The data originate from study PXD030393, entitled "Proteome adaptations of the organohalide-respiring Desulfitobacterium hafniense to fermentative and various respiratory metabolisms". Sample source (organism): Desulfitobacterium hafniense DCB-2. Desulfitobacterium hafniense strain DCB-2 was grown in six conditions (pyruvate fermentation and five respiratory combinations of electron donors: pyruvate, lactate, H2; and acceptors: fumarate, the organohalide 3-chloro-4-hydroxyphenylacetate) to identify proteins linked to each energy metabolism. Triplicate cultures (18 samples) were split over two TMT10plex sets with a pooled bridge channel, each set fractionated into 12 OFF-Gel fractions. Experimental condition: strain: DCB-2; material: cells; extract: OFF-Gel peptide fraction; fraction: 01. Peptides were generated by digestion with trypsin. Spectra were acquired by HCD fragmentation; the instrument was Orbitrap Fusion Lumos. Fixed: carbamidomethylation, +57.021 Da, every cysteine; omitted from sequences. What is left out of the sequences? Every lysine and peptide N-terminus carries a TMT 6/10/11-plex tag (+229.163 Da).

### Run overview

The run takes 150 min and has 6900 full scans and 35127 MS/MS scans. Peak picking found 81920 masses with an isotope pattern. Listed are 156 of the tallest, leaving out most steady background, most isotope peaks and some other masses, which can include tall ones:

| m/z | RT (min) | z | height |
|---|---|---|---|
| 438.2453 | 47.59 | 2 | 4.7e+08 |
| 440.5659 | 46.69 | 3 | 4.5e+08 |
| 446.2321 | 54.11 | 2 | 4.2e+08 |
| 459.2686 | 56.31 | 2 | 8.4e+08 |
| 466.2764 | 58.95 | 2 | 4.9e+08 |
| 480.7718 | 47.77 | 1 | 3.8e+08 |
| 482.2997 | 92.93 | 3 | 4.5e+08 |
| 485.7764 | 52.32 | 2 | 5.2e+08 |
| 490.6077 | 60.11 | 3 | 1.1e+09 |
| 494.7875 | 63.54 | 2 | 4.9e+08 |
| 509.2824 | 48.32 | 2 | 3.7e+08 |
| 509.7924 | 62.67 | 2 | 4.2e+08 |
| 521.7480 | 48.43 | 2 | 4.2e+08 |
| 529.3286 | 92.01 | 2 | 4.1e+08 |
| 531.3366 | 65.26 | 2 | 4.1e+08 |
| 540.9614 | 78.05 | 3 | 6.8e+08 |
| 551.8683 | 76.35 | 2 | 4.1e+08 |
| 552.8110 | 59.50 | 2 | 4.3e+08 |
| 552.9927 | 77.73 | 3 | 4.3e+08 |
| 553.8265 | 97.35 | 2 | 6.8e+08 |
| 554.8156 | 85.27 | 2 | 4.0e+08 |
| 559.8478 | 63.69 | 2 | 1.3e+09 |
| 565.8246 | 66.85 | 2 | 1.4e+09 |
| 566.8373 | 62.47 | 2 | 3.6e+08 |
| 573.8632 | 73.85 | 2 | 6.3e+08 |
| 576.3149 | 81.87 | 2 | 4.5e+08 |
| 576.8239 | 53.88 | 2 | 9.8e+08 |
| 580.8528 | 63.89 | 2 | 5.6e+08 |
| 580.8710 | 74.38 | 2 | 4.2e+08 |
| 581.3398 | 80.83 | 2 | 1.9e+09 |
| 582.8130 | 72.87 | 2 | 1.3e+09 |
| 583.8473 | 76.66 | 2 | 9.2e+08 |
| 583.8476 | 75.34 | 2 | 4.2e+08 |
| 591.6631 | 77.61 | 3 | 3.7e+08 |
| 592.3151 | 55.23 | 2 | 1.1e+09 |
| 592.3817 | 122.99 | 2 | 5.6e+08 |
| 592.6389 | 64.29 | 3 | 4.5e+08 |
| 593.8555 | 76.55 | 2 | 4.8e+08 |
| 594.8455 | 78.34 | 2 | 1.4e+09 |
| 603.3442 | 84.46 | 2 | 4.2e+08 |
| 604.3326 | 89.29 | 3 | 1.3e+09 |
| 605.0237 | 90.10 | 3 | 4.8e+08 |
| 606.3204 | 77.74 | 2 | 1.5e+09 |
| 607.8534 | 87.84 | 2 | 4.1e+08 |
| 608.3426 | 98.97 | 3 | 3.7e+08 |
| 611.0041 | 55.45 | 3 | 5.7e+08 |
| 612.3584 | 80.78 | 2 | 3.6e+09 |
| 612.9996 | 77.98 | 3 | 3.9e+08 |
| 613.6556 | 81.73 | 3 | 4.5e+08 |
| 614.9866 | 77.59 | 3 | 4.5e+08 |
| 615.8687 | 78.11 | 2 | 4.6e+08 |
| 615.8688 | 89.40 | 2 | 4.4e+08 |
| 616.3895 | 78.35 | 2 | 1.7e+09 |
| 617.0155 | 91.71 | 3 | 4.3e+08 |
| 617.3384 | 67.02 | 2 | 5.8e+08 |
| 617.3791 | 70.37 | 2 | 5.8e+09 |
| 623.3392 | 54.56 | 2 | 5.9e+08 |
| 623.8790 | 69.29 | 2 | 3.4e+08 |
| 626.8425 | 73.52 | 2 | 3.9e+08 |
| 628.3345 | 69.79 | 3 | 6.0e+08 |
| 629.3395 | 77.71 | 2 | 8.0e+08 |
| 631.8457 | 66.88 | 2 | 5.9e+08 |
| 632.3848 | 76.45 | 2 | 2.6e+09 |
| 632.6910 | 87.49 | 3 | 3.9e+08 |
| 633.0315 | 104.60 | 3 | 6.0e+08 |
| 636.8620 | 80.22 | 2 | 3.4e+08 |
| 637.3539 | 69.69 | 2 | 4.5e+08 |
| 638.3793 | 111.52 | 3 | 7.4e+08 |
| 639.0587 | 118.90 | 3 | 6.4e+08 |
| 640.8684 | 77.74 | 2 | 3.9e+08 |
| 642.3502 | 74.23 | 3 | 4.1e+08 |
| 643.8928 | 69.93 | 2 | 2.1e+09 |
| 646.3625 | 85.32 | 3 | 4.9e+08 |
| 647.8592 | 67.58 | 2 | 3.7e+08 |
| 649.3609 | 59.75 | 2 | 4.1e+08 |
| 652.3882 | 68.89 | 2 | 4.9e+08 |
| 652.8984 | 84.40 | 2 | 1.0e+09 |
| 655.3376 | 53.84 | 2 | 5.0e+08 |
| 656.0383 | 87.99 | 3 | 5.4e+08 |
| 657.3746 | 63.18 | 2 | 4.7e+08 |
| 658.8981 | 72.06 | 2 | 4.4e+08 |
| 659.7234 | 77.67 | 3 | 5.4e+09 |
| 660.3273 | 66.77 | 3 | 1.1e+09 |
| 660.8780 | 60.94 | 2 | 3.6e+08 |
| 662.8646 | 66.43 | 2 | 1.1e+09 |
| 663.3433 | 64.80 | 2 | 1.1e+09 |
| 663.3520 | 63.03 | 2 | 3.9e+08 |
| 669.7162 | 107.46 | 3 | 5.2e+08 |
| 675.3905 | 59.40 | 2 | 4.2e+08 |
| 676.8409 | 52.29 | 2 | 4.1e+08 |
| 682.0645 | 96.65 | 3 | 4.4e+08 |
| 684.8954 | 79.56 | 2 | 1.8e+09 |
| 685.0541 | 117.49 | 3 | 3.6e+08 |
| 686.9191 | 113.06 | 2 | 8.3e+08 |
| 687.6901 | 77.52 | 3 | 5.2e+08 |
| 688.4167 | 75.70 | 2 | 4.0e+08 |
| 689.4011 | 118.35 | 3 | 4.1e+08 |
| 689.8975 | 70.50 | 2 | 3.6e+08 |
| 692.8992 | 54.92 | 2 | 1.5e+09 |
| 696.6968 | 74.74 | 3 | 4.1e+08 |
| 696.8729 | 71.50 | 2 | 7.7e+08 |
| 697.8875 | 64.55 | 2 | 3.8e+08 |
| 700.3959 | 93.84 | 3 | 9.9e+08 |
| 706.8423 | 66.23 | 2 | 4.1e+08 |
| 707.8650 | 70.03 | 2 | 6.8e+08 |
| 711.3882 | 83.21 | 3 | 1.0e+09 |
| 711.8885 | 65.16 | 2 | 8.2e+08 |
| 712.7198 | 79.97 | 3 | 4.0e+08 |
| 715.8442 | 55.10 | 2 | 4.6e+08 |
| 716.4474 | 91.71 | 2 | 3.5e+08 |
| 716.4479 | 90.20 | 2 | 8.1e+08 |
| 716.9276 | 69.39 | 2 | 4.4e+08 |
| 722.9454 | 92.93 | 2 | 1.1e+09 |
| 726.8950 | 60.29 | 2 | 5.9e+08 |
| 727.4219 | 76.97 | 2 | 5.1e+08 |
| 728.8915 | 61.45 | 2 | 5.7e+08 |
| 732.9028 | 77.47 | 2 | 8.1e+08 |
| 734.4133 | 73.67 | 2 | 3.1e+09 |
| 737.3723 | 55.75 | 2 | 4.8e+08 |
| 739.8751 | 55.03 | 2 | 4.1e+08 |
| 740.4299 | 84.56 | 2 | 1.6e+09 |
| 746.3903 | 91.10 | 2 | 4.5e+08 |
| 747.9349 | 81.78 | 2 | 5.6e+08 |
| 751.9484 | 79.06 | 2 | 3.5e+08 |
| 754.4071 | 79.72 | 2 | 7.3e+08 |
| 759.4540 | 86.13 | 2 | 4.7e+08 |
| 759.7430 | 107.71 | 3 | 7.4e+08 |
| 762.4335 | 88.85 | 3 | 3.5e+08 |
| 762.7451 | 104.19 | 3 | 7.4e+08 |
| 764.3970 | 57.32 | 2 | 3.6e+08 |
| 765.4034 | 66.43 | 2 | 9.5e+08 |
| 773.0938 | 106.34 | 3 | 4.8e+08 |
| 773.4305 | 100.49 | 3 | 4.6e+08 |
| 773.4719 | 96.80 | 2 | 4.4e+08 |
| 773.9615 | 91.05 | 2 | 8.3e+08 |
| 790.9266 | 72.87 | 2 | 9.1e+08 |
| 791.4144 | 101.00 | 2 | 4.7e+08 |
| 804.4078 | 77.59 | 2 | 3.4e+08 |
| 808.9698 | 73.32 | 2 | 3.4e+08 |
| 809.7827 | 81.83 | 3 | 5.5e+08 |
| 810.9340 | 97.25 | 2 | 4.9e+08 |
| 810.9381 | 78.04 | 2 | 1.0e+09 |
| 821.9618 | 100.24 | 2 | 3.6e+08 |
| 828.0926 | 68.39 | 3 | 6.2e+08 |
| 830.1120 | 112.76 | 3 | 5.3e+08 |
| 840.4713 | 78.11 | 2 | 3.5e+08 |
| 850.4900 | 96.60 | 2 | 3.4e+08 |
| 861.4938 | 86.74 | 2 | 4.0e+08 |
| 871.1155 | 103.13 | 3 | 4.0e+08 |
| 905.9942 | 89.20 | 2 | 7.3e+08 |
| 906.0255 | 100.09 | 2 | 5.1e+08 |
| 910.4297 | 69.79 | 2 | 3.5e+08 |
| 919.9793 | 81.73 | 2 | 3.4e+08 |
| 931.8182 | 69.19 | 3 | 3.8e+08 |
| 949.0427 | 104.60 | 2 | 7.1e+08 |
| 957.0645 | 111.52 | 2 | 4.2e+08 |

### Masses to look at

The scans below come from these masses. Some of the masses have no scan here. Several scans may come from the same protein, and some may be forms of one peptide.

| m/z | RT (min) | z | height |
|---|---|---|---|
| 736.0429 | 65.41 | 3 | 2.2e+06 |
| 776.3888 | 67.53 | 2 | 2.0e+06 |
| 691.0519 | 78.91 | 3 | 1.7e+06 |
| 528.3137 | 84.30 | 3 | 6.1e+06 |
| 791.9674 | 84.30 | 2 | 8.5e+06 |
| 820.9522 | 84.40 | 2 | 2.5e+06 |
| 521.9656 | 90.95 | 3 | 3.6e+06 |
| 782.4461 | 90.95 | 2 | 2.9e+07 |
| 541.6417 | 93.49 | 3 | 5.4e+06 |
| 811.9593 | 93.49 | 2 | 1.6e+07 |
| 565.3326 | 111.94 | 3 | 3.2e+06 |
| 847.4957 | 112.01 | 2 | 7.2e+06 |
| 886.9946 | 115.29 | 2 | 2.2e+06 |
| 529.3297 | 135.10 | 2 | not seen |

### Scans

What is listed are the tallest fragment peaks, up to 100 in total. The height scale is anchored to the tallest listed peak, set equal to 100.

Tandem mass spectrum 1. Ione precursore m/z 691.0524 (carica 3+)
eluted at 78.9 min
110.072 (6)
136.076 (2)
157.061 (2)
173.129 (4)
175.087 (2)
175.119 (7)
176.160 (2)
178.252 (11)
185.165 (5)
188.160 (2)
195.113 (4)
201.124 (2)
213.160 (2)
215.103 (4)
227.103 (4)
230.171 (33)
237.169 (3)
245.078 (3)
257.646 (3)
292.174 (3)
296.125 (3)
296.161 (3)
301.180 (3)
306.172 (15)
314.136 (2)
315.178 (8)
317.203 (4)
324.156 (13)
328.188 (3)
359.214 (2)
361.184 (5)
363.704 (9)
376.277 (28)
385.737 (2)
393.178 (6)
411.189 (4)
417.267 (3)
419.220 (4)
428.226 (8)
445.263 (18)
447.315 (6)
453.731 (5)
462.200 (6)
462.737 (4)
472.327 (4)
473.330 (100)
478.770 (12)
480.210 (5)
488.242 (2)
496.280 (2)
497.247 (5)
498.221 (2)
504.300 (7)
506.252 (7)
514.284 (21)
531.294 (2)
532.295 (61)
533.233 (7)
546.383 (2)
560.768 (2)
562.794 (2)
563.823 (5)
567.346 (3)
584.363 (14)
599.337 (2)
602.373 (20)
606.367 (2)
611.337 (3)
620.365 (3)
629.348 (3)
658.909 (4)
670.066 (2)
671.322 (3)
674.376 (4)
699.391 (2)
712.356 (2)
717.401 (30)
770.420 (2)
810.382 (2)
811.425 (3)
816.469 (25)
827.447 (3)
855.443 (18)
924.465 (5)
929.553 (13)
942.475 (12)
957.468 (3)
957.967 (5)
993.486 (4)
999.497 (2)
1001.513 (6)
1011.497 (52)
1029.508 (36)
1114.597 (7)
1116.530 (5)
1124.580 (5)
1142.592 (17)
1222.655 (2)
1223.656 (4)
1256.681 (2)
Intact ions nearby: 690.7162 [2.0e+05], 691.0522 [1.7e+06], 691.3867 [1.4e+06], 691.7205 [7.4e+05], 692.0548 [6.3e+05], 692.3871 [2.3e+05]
Peptide candidates: {"SQSPPESSIIVDEPK": 0.99}
Marked peaks: 173.129 (SI-CO internal), 185.165 (IV-CO internal), 195.113 (PP internal), 201.124 (SI internal), 213.160 (IV internal), 215.103 (VD internal), 227.103 (PE internal), 230.171 (intact tag), 237.169 (y2++), 245.078 (DE internal), 296.125 (PES-H2O internal), 314.136 (PES internal), 317.203 (b1), 324.156 (PPE internal), 328.188 (IVD internal), 376.277 (y1), 411.189 (SPPE internal), 417.267 (a2), 445.263 (b2), 473.330 (y2), 498.221 (PPESS internal), 504.300 (a3), 514.284 (b3-H2O), 532.295 (b3), 584.363 (y3-H2O), 602.373 (y3), 611.337 (b4-H2O), 629.348 (b4), 699.391 (y4-H2O), 717.401 (y4), 816.469 (y5), 827.447 (a6), 855.443 (b6), 924.465 (b7-H2O), 929.553 (y6), 942.475 (b7), 1001.513 (a8), 1011.497 (b8-H2O), 1029.508 (b8), 1114.597 (a9), 1124.580 (b9-H2O), 1142.592 (b9)

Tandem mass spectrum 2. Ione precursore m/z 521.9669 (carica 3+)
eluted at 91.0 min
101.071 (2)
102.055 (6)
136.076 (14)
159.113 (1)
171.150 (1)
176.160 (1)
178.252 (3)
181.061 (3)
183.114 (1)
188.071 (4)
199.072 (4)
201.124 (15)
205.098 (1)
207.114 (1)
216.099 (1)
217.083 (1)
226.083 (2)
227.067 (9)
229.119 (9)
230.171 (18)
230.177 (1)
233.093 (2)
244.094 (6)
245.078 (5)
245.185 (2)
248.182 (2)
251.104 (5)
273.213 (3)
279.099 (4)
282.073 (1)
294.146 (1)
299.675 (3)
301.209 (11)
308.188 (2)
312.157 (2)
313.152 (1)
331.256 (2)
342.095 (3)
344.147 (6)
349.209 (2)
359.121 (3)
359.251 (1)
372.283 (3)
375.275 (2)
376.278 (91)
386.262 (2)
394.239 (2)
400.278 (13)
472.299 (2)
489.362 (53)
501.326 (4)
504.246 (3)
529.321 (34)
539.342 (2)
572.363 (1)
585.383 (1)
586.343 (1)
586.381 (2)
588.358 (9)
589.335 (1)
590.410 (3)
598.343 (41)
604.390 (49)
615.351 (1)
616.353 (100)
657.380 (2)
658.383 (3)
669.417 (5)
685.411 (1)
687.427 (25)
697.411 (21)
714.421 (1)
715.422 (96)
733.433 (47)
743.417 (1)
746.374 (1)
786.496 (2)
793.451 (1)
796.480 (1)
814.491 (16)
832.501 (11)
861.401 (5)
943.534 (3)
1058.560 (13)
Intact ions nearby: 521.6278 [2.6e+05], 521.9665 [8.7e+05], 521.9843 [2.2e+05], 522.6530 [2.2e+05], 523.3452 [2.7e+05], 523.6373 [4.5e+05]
Peptide candidates: {"GCGLEDLTLK": 0.98}
Marked peaks: 102.055 (immonium E), 230.171 (intact tag), 245.185 (y2++), 359.251 (y1-NH3), 376.278 (y1), 489.362 (y2), 504.246 (b3), 590.410 (y3), 746.374 (b5), 861.401 (b6)

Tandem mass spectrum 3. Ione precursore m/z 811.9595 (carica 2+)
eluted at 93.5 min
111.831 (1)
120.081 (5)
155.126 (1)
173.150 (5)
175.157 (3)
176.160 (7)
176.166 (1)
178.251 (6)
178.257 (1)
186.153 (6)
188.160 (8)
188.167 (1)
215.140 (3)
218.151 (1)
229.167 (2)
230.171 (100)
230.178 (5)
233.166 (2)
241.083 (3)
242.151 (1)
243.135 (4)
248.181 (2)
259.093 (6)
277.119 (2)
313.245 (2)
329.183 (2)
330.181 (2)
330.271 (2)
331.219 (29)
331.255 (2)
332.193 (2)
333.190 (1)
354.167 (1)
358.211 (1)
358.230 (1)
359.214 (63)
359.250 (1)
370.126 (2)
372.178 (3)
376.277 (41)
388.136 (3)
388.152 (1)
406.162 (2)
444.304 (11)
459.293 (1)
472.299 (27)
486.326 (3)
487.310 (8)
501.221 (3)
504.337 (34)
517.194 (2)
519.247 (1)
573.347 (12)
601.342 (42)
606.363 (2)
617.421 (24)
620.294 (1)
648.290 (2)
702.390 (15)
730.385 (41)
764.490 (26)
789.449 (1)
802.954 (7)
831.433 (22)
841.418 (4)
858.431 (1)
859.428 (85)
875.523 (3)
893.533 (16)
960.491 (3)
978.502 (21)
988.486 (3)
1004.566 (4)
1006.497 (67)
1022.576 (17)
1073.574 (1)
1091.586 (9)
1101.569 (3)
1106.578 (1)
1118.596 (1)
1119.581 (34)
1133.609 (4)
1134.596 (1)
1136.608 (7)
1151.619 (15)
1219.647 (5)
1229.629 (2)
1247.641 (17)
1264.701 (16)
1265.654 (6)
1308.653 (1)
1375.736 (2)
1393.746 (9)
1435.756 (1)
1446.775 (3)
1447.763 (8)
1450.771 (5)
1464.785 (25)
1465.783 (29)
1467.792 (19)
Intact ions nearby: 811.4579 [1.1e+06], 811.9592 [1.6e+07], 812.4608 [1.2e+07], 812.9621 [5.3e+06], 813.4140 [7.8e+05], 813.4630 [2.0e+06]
Peptide candidates: {"ELEEEFLQK": 0.99}
Marked peaks: 120.081 (immonium F), 215.140 (LE-CO internal), 230.171 (intact tag), 241.083 (EE-H2O internal), 242.151 (LQ internal), 243.135 (LE internal), 259.093 (EE internal), 277.119 (EF internal), 331.219 (a1), 354.167 (LEE-H2O internal), 359.214 (b1), 359.250 (y1-NH3), 370.126 (EEE-H2O internal), 372.178 (LEE internal), 376.277 (y1), 388.136 (EEE internal), 388.152 (EEF-H2O internal), 406.162 (EEF internal), 444.304 (a2), 472.299 (b2), 486.326 (y2-H2O), 487.310 (y2-NH3), 501.221 (LEEE internal), 504.337 (y2), 519.247 (EEFL internal), 573.347 (a3), 601.342 (b3), 617.421 (y3), 702.390 (a4), 730.385 (b4), 764.490 (y4), 802.954 (prec-H2O++), 831.433 (a5), 841.418 (b5-H2O), 859.428 (b5), 875.523 (y5-H2O), 893.533 (y5), 978.502 (a6), 988.486 (b6-H2O), 1004.566 (y6-H2O), 1006.497 (b6), 1022.576 (y6), 1091.586 (a7), 1101.569 (b7-H2O), 1119.581 (b7), 1133.609 (y7-H2O), 1134.596 (y7-NH3), 1151.619 (y7), 1219.647 (a8), 1229.629 (b8-H2O), 1247.641 (b8), 1264.701 (y8)

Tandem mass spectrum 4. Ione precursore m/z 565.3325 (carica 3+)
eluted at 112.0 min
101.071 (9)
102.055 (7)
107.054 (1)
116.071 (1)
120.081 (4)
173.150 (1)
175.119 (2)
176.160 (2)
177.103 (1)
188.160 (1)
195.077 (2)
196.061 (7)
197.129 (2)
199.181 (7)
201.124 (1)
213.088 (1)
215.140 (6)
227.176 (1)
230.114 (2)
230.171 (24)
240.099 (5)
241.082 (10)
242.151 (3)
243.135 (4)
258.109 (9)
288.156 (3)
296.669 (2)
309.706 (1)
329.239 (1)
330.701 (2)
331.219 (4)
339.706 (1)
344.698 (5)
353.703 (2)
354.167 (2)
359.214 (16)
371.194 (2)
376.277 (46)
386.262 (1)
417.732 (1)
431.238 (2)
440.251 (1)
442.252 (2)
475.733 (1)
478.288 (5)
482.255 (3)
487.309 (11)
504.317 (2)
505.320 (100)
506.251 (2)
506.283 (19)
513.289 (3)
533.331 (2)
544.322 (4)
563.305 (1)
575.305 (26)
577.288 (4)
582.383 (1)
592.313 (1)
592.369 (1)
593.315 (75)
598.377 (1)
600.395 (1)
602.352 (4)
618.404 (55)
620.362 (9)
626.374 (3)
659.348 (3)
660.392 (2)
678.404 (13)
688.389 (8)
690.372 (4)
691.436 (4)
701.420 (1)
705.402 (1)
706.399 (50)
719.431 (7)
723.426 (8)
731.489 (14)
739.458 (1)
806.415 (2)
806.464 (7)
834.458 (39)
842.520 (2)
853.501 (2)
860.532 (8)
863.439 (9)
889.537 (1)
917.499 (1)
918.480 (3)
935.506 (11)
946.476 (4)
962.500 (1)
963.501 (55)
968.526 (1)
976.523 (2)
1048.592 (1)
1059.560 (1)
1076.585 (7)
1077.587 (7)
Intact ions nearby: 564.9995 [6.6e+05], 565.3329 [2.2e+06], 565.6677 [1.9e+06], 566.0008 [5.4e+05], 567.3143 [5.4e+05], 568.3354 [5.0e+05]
Peptide candidates: {"EFSLQELIEK": 0.99}
Marked peaks: 101.071 (immonium Q), 102.055 (immonium E), 120.081 (immonium F), 199.181 (LI-CO internal), 201.124 (SL internal), 215.140 (EL-CO internal), 227.176 (LI internal), 230.114 (QE-CO internal), 230.171 (intact tag), 240.099 (QE-H2O internal), 242.151 (LQ internal), 243.135 (EL internal), 258.109 (QE internal), 309.706 (y3++), 331.219 (a1), 359.214 (b1), 371.194 (LQE internal), 376.277 (y1), 478.288 (a2), 487.309 (y2-H2O), 505.320 (y2), 506.283 (b2), 575.305 (b3-H2O), 593.315 (b3), 600.395 (y3-H2O), 618.404 (y3), 678.404 (a4), 688.389 (b4-H2O), 706.399 (b4), 731.489 (y4), 806.464 (a5), 834.458 (b5), 842.520 (y5-H2O), 860.532 (y5), 935.506 (a6), 946.476 (b6-NH3), 963.501 (b6), 1048.592 (a7), 1059.560 (b7-NH3), 1076.585 (b7), 1077.587 (b7 iso1)

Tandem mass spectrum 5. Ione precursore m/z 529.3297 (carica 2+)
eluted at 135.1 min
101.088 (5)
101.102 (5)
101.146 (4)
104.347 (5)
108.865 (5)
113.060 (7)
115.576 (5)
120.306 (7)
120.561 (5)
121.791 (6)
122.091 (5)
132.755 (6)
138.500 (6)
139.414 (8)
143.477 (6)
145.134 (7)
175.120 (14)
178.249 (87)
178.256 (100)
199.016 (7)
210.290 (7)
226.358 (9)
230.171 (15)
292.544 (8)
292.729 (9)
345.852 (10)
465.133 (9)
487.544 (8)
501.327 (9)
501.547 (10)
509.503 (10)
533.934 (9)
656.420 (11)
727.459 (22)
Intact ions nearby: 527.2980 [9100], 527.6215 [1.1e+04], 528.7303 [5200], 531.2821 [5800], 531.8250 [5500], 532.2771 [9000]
Peptide candidates: not identified

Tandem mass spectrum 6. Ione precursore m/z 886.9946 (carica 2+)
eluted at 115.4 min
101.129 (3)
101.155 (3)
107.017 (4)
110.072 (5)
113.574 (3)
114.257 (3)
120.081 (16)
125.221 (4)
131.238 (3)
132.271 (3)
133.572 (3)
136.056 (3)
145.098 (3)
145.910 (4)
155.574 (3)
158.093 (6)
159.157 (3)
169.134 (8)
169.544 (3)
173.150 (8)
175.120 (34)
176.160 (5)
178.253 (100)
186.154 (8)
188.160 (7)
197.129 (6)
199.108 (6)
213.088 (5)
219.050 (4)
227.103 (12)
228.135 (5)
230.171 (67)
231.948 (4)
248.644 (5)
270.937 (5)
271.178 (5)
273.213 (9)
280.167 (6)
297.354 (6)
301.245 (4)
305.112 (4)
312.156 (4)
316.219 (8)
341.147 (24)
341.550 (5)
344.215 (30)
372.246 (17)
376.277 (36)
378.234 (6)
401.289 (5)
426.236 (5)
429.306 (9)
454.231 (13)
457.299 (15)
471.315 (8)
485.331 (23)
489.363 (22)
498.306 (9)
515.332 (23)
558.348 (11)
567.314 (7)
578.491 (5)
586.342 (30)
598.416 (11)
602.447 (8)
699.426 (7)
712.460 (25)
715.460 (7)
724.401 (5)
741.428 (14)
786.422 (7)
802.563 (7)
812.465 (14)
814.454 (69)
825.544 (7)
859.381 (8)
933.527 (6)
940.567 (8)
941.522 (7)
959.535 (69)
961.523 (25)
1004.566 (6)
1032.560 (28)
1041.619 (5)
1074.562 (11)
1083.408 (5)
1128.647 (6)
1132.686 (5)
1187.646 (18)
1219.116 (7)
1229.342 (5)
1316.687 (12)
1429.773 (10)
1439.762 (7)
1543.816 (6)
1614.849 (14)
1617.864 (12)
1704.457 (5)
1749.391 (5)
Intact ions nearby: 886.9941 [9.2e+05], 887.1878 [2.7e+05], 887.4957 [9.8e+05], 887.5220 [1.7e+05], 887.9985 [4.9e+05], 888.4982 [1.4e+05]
Peptide candidates: {"NLELDFAPENLLR": 0.99}
Marked peaks: 120.081 (immonium F), 158.093 (y1-NH3), 175.120 (y1), 199.108 (PE-CO internal), 227.103 (PE internal), 228.135 (NL internal), 230.171 (intact tag), 271.178 (y2-NH3), 316.219 (a1), 341.147 (PEN internal), 344.215 (b1), 401.289 (y3), 429.306 (a2), 454.231 (PENL internal), 457.299 (b2), 498.306 (y4-NH3), 515.332 (y4), 558.348 (a3), 567.314 (PENLL internal), 586.342 (b3), 699.426 (b4), 724.401 (y6-NH3), 741.428 (y6), 812.465 (y7), 814.454 (b5), 933.527 (a6), 941.522 (y8-H2O), 959.535 (y8), 961.523 (b6), 1004.566 (a7), 1032.560 (b7), 1074.562 (y9), 1187.646 (y10), 1316.687 (y11), 1429.773 (y12)

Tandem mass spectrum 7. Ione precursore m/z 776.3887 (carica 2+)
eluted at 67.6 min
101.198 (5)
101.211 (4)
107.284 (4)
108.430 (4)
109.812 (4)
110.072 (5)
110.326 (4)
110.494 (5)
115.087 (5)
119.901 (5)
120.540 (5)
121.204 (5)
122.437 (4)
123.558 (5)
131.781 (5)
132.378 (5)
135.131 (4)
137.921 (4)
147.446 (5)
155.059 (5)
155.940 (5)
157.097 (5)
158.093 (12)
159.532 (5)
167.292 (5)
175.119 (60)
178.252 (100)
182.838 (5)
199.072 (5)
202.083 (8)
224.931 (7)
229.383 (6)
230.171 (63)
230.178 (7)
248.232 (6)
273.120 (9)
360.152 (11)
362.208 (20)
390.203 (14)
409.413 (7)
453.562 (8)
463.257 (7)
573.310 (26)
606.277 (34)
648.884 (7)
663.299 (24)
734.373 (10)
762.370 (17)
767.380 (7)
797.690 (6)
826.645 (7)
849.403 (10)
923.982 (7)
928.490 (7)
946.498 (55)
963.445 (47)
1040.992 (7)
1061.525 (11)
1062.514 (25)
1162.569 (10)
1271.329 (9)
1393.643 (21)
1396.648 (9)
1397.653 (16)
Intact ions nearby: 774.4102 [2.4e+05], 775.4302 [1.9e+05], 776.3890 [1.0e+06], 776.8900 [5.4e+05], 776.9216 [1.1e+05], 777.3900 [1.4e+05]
Peptide candidates: {"CTDGVSNVISDR": 0.99}
Marked peaks: 157.097 (GV internal), 158.093 (y1-NH3), 175.119 (y1), 202.083 (SN internal), 230.171 (intact tag), 273.120 (y2-NH3), 360.152 (y3-NH3), 362.208 (a1), 390.203 (b1), 463.257 (a2), 606.277 (b3), 663.299 (b4), 734.373 (a5), 762.370 (b5), 767.380 (prec-H2O++), 849.403 (b6), 928.490 (y9-H2O), 946.498 (y9), 963.445 (b7), 1061.525 (y10), 1062.514 (b8), 1162.569 (y11)

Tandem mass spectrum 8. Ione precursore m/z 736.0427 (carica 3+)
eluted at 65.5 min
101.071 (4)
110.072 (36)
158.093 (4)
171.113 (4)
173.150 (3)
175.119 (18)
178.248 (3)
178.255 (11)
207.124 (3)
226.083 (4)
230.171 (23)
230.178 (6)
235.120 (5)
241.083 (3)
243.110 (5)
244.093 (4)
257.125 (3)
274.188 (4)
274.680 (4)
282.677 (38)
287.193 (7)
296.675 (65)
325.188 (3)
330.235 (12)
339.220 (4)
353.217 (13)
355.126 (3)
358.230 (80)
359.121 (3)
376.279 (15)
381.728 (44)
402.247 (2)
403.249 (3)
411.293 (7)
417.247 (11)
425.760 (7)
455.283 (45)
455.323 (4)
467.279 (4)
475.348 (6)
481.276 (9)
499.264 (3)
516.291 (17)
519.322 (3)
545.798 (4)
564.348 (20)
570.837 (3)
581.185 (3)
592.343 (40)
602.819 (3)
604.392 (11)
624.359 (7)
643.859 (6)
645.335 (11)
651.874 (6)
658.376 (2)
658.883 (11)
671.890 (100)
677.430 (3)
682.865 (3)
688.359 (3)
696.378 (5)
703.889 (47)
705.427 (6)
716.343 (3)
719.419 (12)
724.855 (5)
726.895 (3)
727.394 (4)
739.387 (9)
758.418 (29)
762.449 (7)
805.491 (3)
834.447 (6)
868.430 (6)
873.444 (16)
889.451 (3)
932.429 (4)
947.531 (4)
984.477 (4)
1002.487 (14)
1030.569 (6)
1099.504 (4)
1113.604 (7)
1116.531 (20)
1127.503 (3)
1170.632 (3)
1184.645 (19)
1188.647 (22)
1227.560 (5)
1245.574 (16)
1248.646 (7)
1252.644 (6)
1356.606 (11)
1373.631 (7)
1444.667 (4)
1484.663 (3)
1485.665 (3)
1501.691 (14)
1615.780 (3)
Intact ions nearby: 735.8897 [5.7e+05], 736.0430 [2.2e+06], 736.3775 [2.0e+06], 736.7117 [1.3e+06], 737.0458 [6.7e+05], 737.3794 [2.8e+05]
Peptide candidates: {"GAPHLGAQENEDLENQVR": 0.99}
Marked peaks: 101.071 (immonium Q), 110.072 (immonium H), 158.093 (y1-NH3), 171.113 (LG internal), 175.119 (y1), 207.124 (PH-CO internal), 226.083 (EN-H2O internal), 230.171 (intact tag), 235.120 (PH internal), 243.110 (NQ internal), 244.093 (EN internal), 257.125 (GAQ internal), 274.188 (y2), 287.193 (b1), 296.675 (b4++), 330.235 (a2), 353.217 (b5++), 358.230 (b2), 359.121 (NED internal), 381.728 (b6++), 402.247 (y3), 417.247 (b7++), 455.283 (b3), 481.276 (b8++), 499.264 (y4-NH3), 516.291 (y4), 545.798 (b9++), 564.348 (a4), 592.343 (b4), 602.819 (b10++), 645.335 (y5), 677.430 (a5), 705.427 (b5), 716.343 (b12-NH3++), 724.855 (b12++), 758.418 (y6), 762.449 (b6), 873.444 (y7), 984.477 (y8-H2O), 1002.487 (y8), 1099.504 (y9-NH3), 1116.531 (y9), 1227.560 (y10-H2O), 1245.574 (y10), 1356.606 (y11-NH3), 1373.631 (y11), 1444.667 (y12), 1484.663 (y13-NH3), 1485.665 (y13-NH3 iso1), 1501.691 (y13)

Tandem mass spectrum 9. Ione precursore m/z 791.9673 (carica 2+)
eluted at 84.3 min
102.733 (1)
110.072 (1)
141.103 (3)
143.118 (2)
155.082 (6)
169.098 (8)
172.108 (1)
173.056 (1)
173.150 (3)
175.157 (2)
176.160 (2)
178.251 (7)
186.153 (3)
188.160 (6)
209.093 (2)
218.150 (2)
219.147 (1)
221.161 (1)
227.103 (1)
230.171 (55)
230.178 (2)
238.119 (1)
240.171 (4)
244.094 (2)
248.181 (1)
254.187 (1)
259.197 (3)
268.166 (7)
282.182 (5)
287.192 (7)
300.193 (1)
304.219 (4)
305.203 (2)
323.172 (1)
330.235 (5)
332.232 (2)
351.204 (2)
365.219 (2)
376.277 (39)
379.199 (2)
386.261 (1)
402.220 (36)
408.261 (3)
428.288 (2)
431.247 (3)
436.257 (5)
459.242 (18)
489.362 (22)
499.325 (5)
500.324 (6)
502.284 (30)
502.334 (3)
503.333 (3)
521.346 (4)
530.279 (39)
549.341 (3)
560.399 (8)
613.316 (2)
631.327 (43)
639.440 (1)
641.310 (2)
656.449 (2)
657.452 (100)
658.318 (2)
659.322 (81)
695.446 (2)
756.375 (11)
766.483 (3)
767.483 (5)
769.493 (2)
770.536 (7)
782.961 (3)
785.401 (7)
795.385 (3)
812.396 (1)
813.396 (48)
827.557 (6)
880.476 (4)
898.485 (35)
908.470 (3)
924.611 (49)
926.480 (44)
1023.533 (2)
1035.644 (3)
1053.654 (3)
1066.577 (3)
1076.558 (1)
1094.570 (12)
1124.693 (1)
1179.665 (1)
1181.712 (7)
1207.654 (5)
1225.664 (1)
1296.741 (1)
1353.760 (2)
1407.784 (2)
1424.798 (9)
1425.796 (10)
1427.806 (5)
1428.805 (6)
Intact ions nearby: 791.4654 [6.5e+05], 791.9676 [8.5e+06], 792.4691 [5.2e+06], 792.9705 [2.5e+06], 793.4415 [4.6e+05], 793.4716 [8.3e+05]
Peptide candidates: {"GDGAEPGLPALK": 0.99}
Marked peaks: 141.103 (PA-CO internal), 155.082 (PG internal), 169.098 (PA internal), 173.056 (DG internal), 209.093 (EP-H2O internal), 227.103 (EP internal), 230.171 (intact tag), 244.094 (DGA internal), 259.197 (a1), 268.166 (PGL internal), 282.182 (LPA internal), 287.192 (b1), 365.219 (PGLP internal), 376.277 (y1), 402.220 (b2), 431.247 (a3), 436.257 (PGLPA internal), 459.242 (b3), 489.362 (y2), 502.284 (a4), 530.279 (b4), 549.341 (PGLPAL internal), 560.399 (y3), 631.327 (a5), 639.440 (y4-H2O), 641.310 (b5-H2O), 657.452 (y4), 659.322 (b5), 756.375 (b6), 770.536 (y5), 782.961 (prec-H2O++), 785.401 (a7), 795.385 (b7-H2O), 813.396 (b7), 827.557 (y6), 898.485 (a8), 908.470 (b8-H2O), 924.611 (y7), 926.480 (b8), 1023.533 (b9), 1035.644 (y8-H2O), 1053.654 (y8), 1066.577 (a10), 1076.558 (b10-H2O), 1094.570 (b10), 1124.693 (y9), 1179.665 (a11), 1181.712 (y10), 1207.654 (b11), 1296.741 (y11)

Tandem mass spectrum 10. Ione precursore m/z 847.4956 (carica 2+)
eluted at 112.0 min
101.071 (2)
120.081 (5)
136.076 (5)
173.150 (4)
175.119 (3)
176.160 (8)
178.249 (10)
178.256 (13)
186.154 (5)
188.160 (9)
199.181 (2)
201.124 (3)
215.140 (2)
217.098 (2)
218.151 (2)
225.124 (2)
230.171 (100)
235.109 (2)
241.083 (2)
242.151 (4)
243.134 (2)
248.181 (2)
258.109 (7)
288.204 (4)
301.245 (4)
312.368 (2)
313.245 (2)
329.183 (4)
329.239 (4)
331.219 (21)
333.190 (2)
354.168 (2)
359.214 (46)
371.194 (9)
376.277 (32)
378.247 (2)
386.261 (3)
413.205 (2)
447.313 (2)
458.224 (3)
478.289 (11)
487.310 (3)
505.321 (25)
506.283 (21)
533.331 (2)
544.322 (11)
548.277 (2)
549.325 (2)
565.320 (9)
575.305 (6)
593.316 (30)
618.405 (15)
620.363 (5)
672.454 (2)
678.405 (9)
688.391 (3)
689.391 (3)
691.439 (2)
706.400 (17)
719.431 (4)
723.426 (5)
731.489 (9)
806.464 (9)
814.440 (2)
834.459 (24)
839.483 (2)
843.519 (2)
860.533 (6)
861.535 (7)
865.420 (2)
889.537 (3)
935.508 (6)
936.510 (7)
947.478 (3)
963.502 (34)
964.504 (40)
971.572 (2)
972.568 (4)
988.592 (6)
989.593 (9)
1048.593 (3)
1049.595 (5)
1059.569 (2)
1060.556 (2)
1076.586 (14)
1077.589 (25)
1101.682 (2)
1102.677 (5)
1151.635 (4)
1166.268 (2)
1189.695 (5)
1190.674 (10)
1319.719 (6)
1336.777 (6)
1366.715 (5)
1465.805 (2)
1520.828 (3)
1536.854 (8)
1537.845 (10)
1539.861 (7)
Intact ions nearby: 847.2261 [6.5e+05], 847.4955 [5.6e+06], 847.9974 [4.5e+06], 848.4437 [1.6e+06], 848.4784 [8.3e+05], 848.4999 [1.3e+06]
Same neutral mass as scan 4, in a different charge state and at about the same time. Recurring here: scan 4's b5, b6, b7, y1, y2, y3, y4 and y5.
Peptide candidates: {"EFSLQELIEK": 0.99}
Marked peaks: 101.071 (immonium Q), 120.081 (immonium F), 201.124 (SL internal), 215.140 (EL-CO internal), 217.098 (FS-H2O internal), 225.124 (EL-H2O internal), 230.171 (intact tag), 235.109 (FS internal), 242.151 (LQ internal), 243.134 (EL internal), 258.109 (QE internal), 329.183 (SLQ internal), 331.219 (a1), 359.214 (b1), 371.194 (LQE internal), 376.277 (y1), 458.224 (SLQE internal), 478.289 (a2), 487.310 (y2-H2O), 505.321 (y2), 506.283 (b2), 565.320 (a3), 575.305 (b3-H2O), 593.316 (b3), 618.405 (y3), 678.405 (a4), 688.391 (b4-H2O), 706.400 (b4), 731.489 (y4), 806.464 (a5), 834.459 (b5), 860.533 (y5), 935.508 (a6), 963.502 (b6), 964.504 (b6 iso1), 971.572 (y6-NH3), 988.592 (y6), 1048.593 (a7), 1059.569 (b7-NH3), 1076.586 (b7), 1101.682 (y7)

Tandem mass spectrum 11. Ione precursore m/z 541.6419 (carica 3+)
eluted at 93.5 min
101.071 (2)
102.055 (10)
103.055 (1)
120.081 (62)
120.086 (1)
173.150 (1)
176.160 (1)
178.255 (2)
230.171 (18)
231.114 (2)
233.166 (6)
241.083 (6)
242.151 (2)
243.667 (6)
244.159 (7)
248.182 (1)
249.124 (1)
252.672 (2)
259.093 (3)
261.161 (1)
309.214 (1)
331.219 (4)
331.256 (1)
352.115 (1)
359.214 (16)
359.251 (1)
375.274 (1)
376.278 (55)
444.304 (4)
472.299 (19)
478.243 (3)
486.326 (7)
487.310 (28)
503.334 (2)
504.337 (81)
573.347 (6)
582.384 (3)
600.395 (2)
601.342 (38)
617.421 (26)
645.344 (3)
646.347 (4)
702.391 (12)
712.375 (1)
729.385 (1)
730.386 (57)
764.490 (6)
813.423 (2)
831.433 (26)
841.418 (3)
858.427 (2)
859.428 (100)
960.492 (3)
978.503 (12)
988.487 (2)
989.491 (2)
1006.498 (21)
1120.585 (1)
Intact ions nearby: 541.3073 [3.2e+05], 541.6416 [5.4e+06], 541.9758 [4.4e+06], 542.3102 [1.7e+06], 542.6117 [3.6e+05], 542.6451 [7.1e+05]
Same neutral mass as scan 3, in a different charge state and at about the same time. Shared peaks include that scan's b3, b4, b5, b6, y1, y2, y3 and y4.
Peptide candidates: {"ELEEEFLQK": 0.99}
Marked peaks: 101.071 (immonium Q), 102.055 (immonium E), 120.081 (immonium F), 230.171 (intact tag), 233.166 (FL-CO internal), 241.083 (EE-H2O internal), 242.151 (LQ internal), 244.159 (y2-NH3++), 252.672 (y2++), 259.093 (EE internal), 261.161 (FL internal), 309.214 (y3++), 331.219 (a1), 359.214 (b1), 359.251 (y1-NH3), 376.278 (y1), 444.304 (a2), 472.299 (b2), 486.326 (y2-H2O), 487.310 (y2-NH3), 504.337 (y2), 573.347 (a3), 600.395 (y3-NH3), 601.342 (b3), 617.421 (y3), 702.391 (a4), 712.375 (b4-H2O), 730.386 (b4), 764.490 (y4), 831.433 (a5), 841.418 (b5-H2O), 859.428 (b5), 978.503 (a6), 988.487 (b6-H2O), 989.491 (b6-H2O iso1), 1006.498 (b6)

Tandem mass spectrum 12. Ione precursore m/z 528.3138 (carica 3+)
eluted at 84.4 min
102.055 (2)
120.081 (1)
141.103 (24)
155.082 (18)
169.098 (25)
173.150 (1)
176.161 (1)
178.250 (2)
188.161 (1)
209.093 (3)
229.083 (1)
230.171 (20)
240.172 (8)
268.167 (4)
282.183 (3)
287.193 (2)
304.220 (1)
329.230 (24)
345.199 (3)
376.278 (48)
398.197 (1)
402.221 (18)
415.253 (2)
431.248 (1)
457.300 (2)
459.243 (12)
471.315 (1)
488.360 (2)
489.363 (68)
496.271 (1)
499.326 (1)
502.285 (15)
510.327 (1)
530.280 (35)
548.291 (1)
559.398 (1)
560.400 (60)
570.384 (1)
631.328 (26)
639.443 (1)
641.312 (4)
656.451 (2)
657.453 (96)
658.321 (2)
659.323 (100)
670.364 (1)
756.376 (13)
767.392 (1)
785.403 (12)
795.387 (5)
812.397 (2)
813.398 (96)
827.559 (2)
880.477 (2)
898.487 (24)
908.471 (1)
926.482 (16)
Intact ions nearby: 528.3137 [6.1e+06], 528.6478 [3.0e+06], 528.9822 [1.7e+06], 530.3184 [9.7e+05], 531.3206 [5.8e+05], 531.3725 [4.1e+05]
The same neutral mass as scan 9, at another charge and at about the same time. Shared peaks include scan 9's b6, b7, b8, y1, y2, y3, y4 and y6.
Peptide candidates: {"GDGAEPGLPALK": 0.99}
Marked peaks: 102.055 (immonium E), 141.103 (PA-CO internal), 155.082 (PG internal), 169.098 (PA internal), 230.171 (intact tag), 268.167 (PGL internal), 282.183 (LPA internal), 287.193 (b1), 329.230 (y4++), 376.278 (y1), 402.221 (b2), 431.248 (a3), 459.243 (b3), 489.363 (y2), 502.285 (a4), 530.280 (b4), 560.400 (y3), 631.328 (a5), 639.443 (y4-H2O), 641.312 (b5-H2O), 657.453 (y4), 659.323 (b5), 756.376 (b6), 785.403 (a7), 795.387 (b7-H2O), 813.398 (b7), 827.559 (y6), 898.487 (a8), 908.471 (b8-H2O), 926.482 (b8)

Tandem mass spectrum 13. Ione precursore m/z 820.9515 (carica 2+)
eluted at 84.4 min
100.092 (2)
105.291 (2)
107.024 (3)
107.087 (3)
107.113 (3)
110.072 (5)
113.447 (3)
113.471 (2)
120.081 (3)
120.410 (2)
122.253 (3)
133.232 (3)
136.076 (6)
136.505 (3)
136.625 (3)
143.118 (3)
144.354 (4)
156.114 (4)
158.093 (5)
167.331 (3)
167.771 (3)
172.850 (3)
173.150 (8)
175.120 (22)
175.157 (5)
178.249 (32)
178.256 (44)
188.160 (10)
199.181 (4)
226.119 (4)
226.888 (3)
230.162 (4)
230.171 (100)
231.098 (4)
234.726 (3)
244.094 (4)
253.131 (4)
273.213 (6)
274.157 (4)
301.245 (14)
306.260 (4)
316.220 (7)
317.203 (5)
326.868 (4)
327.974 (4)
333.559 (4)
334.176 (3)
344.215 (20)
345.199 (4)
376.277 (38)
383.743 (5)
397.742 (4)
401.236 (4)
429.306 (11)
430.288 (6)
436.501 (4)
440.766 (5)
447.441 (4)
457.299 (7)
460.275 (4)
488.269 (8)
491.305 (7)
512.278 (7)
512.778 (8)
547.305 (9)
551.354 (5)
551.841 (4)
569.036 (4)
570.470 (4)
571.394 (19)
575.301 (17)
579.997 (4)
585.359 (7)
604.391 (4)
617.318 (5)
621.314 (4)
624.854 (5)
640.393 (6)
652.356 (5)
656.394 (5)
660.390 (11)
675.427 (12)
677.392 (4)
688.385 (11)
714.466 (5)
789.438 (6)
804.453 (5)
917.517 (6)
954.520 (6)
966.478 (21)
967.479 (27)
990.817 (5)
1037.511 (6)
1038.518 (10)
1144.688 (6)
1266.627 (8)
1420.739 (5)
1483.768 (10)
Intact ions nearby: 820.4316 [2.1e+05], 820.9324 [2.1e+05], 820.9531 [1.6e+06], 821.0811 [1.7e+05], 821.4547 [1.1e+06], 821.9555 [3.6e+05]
Peptide candidates: {"NGSSIYDALDK": 0.99}
Marked peaks: 136.076 (immonium Y), 230.171 (intact tag), 316.220 (a1), 344.215 (b1), 376.277 (y1), 401.236 (b2), 460.275 (a3), 488.269 (b3), 491.305 (y2), 547.305 (a4), 575.301 (b4), 604.391 (y3), 660.390 (a5), 675.427 (y4), 688.385 (b5), 966.478 (b7), 1037.511 (b8)

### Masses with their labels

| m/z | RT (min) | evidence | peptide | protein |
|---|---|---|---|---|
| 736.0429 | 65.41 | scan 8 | GAPHLGAQENEDLENQVR | Protein serine/threonine phosphatase (B8FS75) |
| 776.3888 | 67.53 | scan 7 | CTDGVSNVISDR | Protein serine/threonine phosphatase (B8FS75) |
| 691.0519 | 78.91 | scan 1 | SQSPPESSIIVDEPK | Uncharacterized protein (B8G024) |
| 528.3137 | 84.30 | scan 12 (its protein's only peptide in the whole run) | GDGAEPGLPALK | fmt (rests on one peptide) |
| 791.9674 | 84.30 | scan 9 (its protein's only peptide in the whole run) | GDGAEPGLPALK | fmt (rests on one peptide) |
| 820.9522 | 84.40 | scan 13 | NGSSIYDALDK | Uncharacterized protein (B8G024) |
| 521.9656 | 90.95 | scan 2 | GCGLEDLTLK | argH |
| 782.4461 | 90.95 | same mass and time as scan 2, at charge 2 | GCGLEDLTLK | argH |
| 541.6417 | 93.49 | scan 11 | ELEEEFLQK | Protein serine/threonine phosphatase (B8FS75) |
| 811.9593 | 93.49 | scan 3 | ELEEEFLQK | Protein serine/threonine phosphatase (B8FS75) |
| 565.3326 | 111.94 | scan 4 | EFSLQELIEK | Uncharacterized protein (B8G024) |
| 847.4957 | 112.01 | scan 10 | EFSLQELIEK | Uncharacterized protein (B8G024) |
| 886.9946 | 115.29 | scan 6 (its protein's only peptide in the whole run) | NLELDFAPENLLR | Transporter protein (B8FRI5) (rests on one peptide) |
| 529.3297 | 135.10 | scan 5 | unassigned | - |

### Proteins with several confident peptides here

- Scans 1, 4, 10 and 13: 3 peptides of Uncharacterized protein (Dhaf_3062, B8G024). These scans cover residues 86-100, 237-246 and 289-299 of its 337 residues.
- Scans 3, 7, 8 and 11: 3 peptides of Protein serine/threonine phosphatase (Dhaf_3847, B8FS75). These scans cover residues 55-72 and 188-208 of its 239 residues.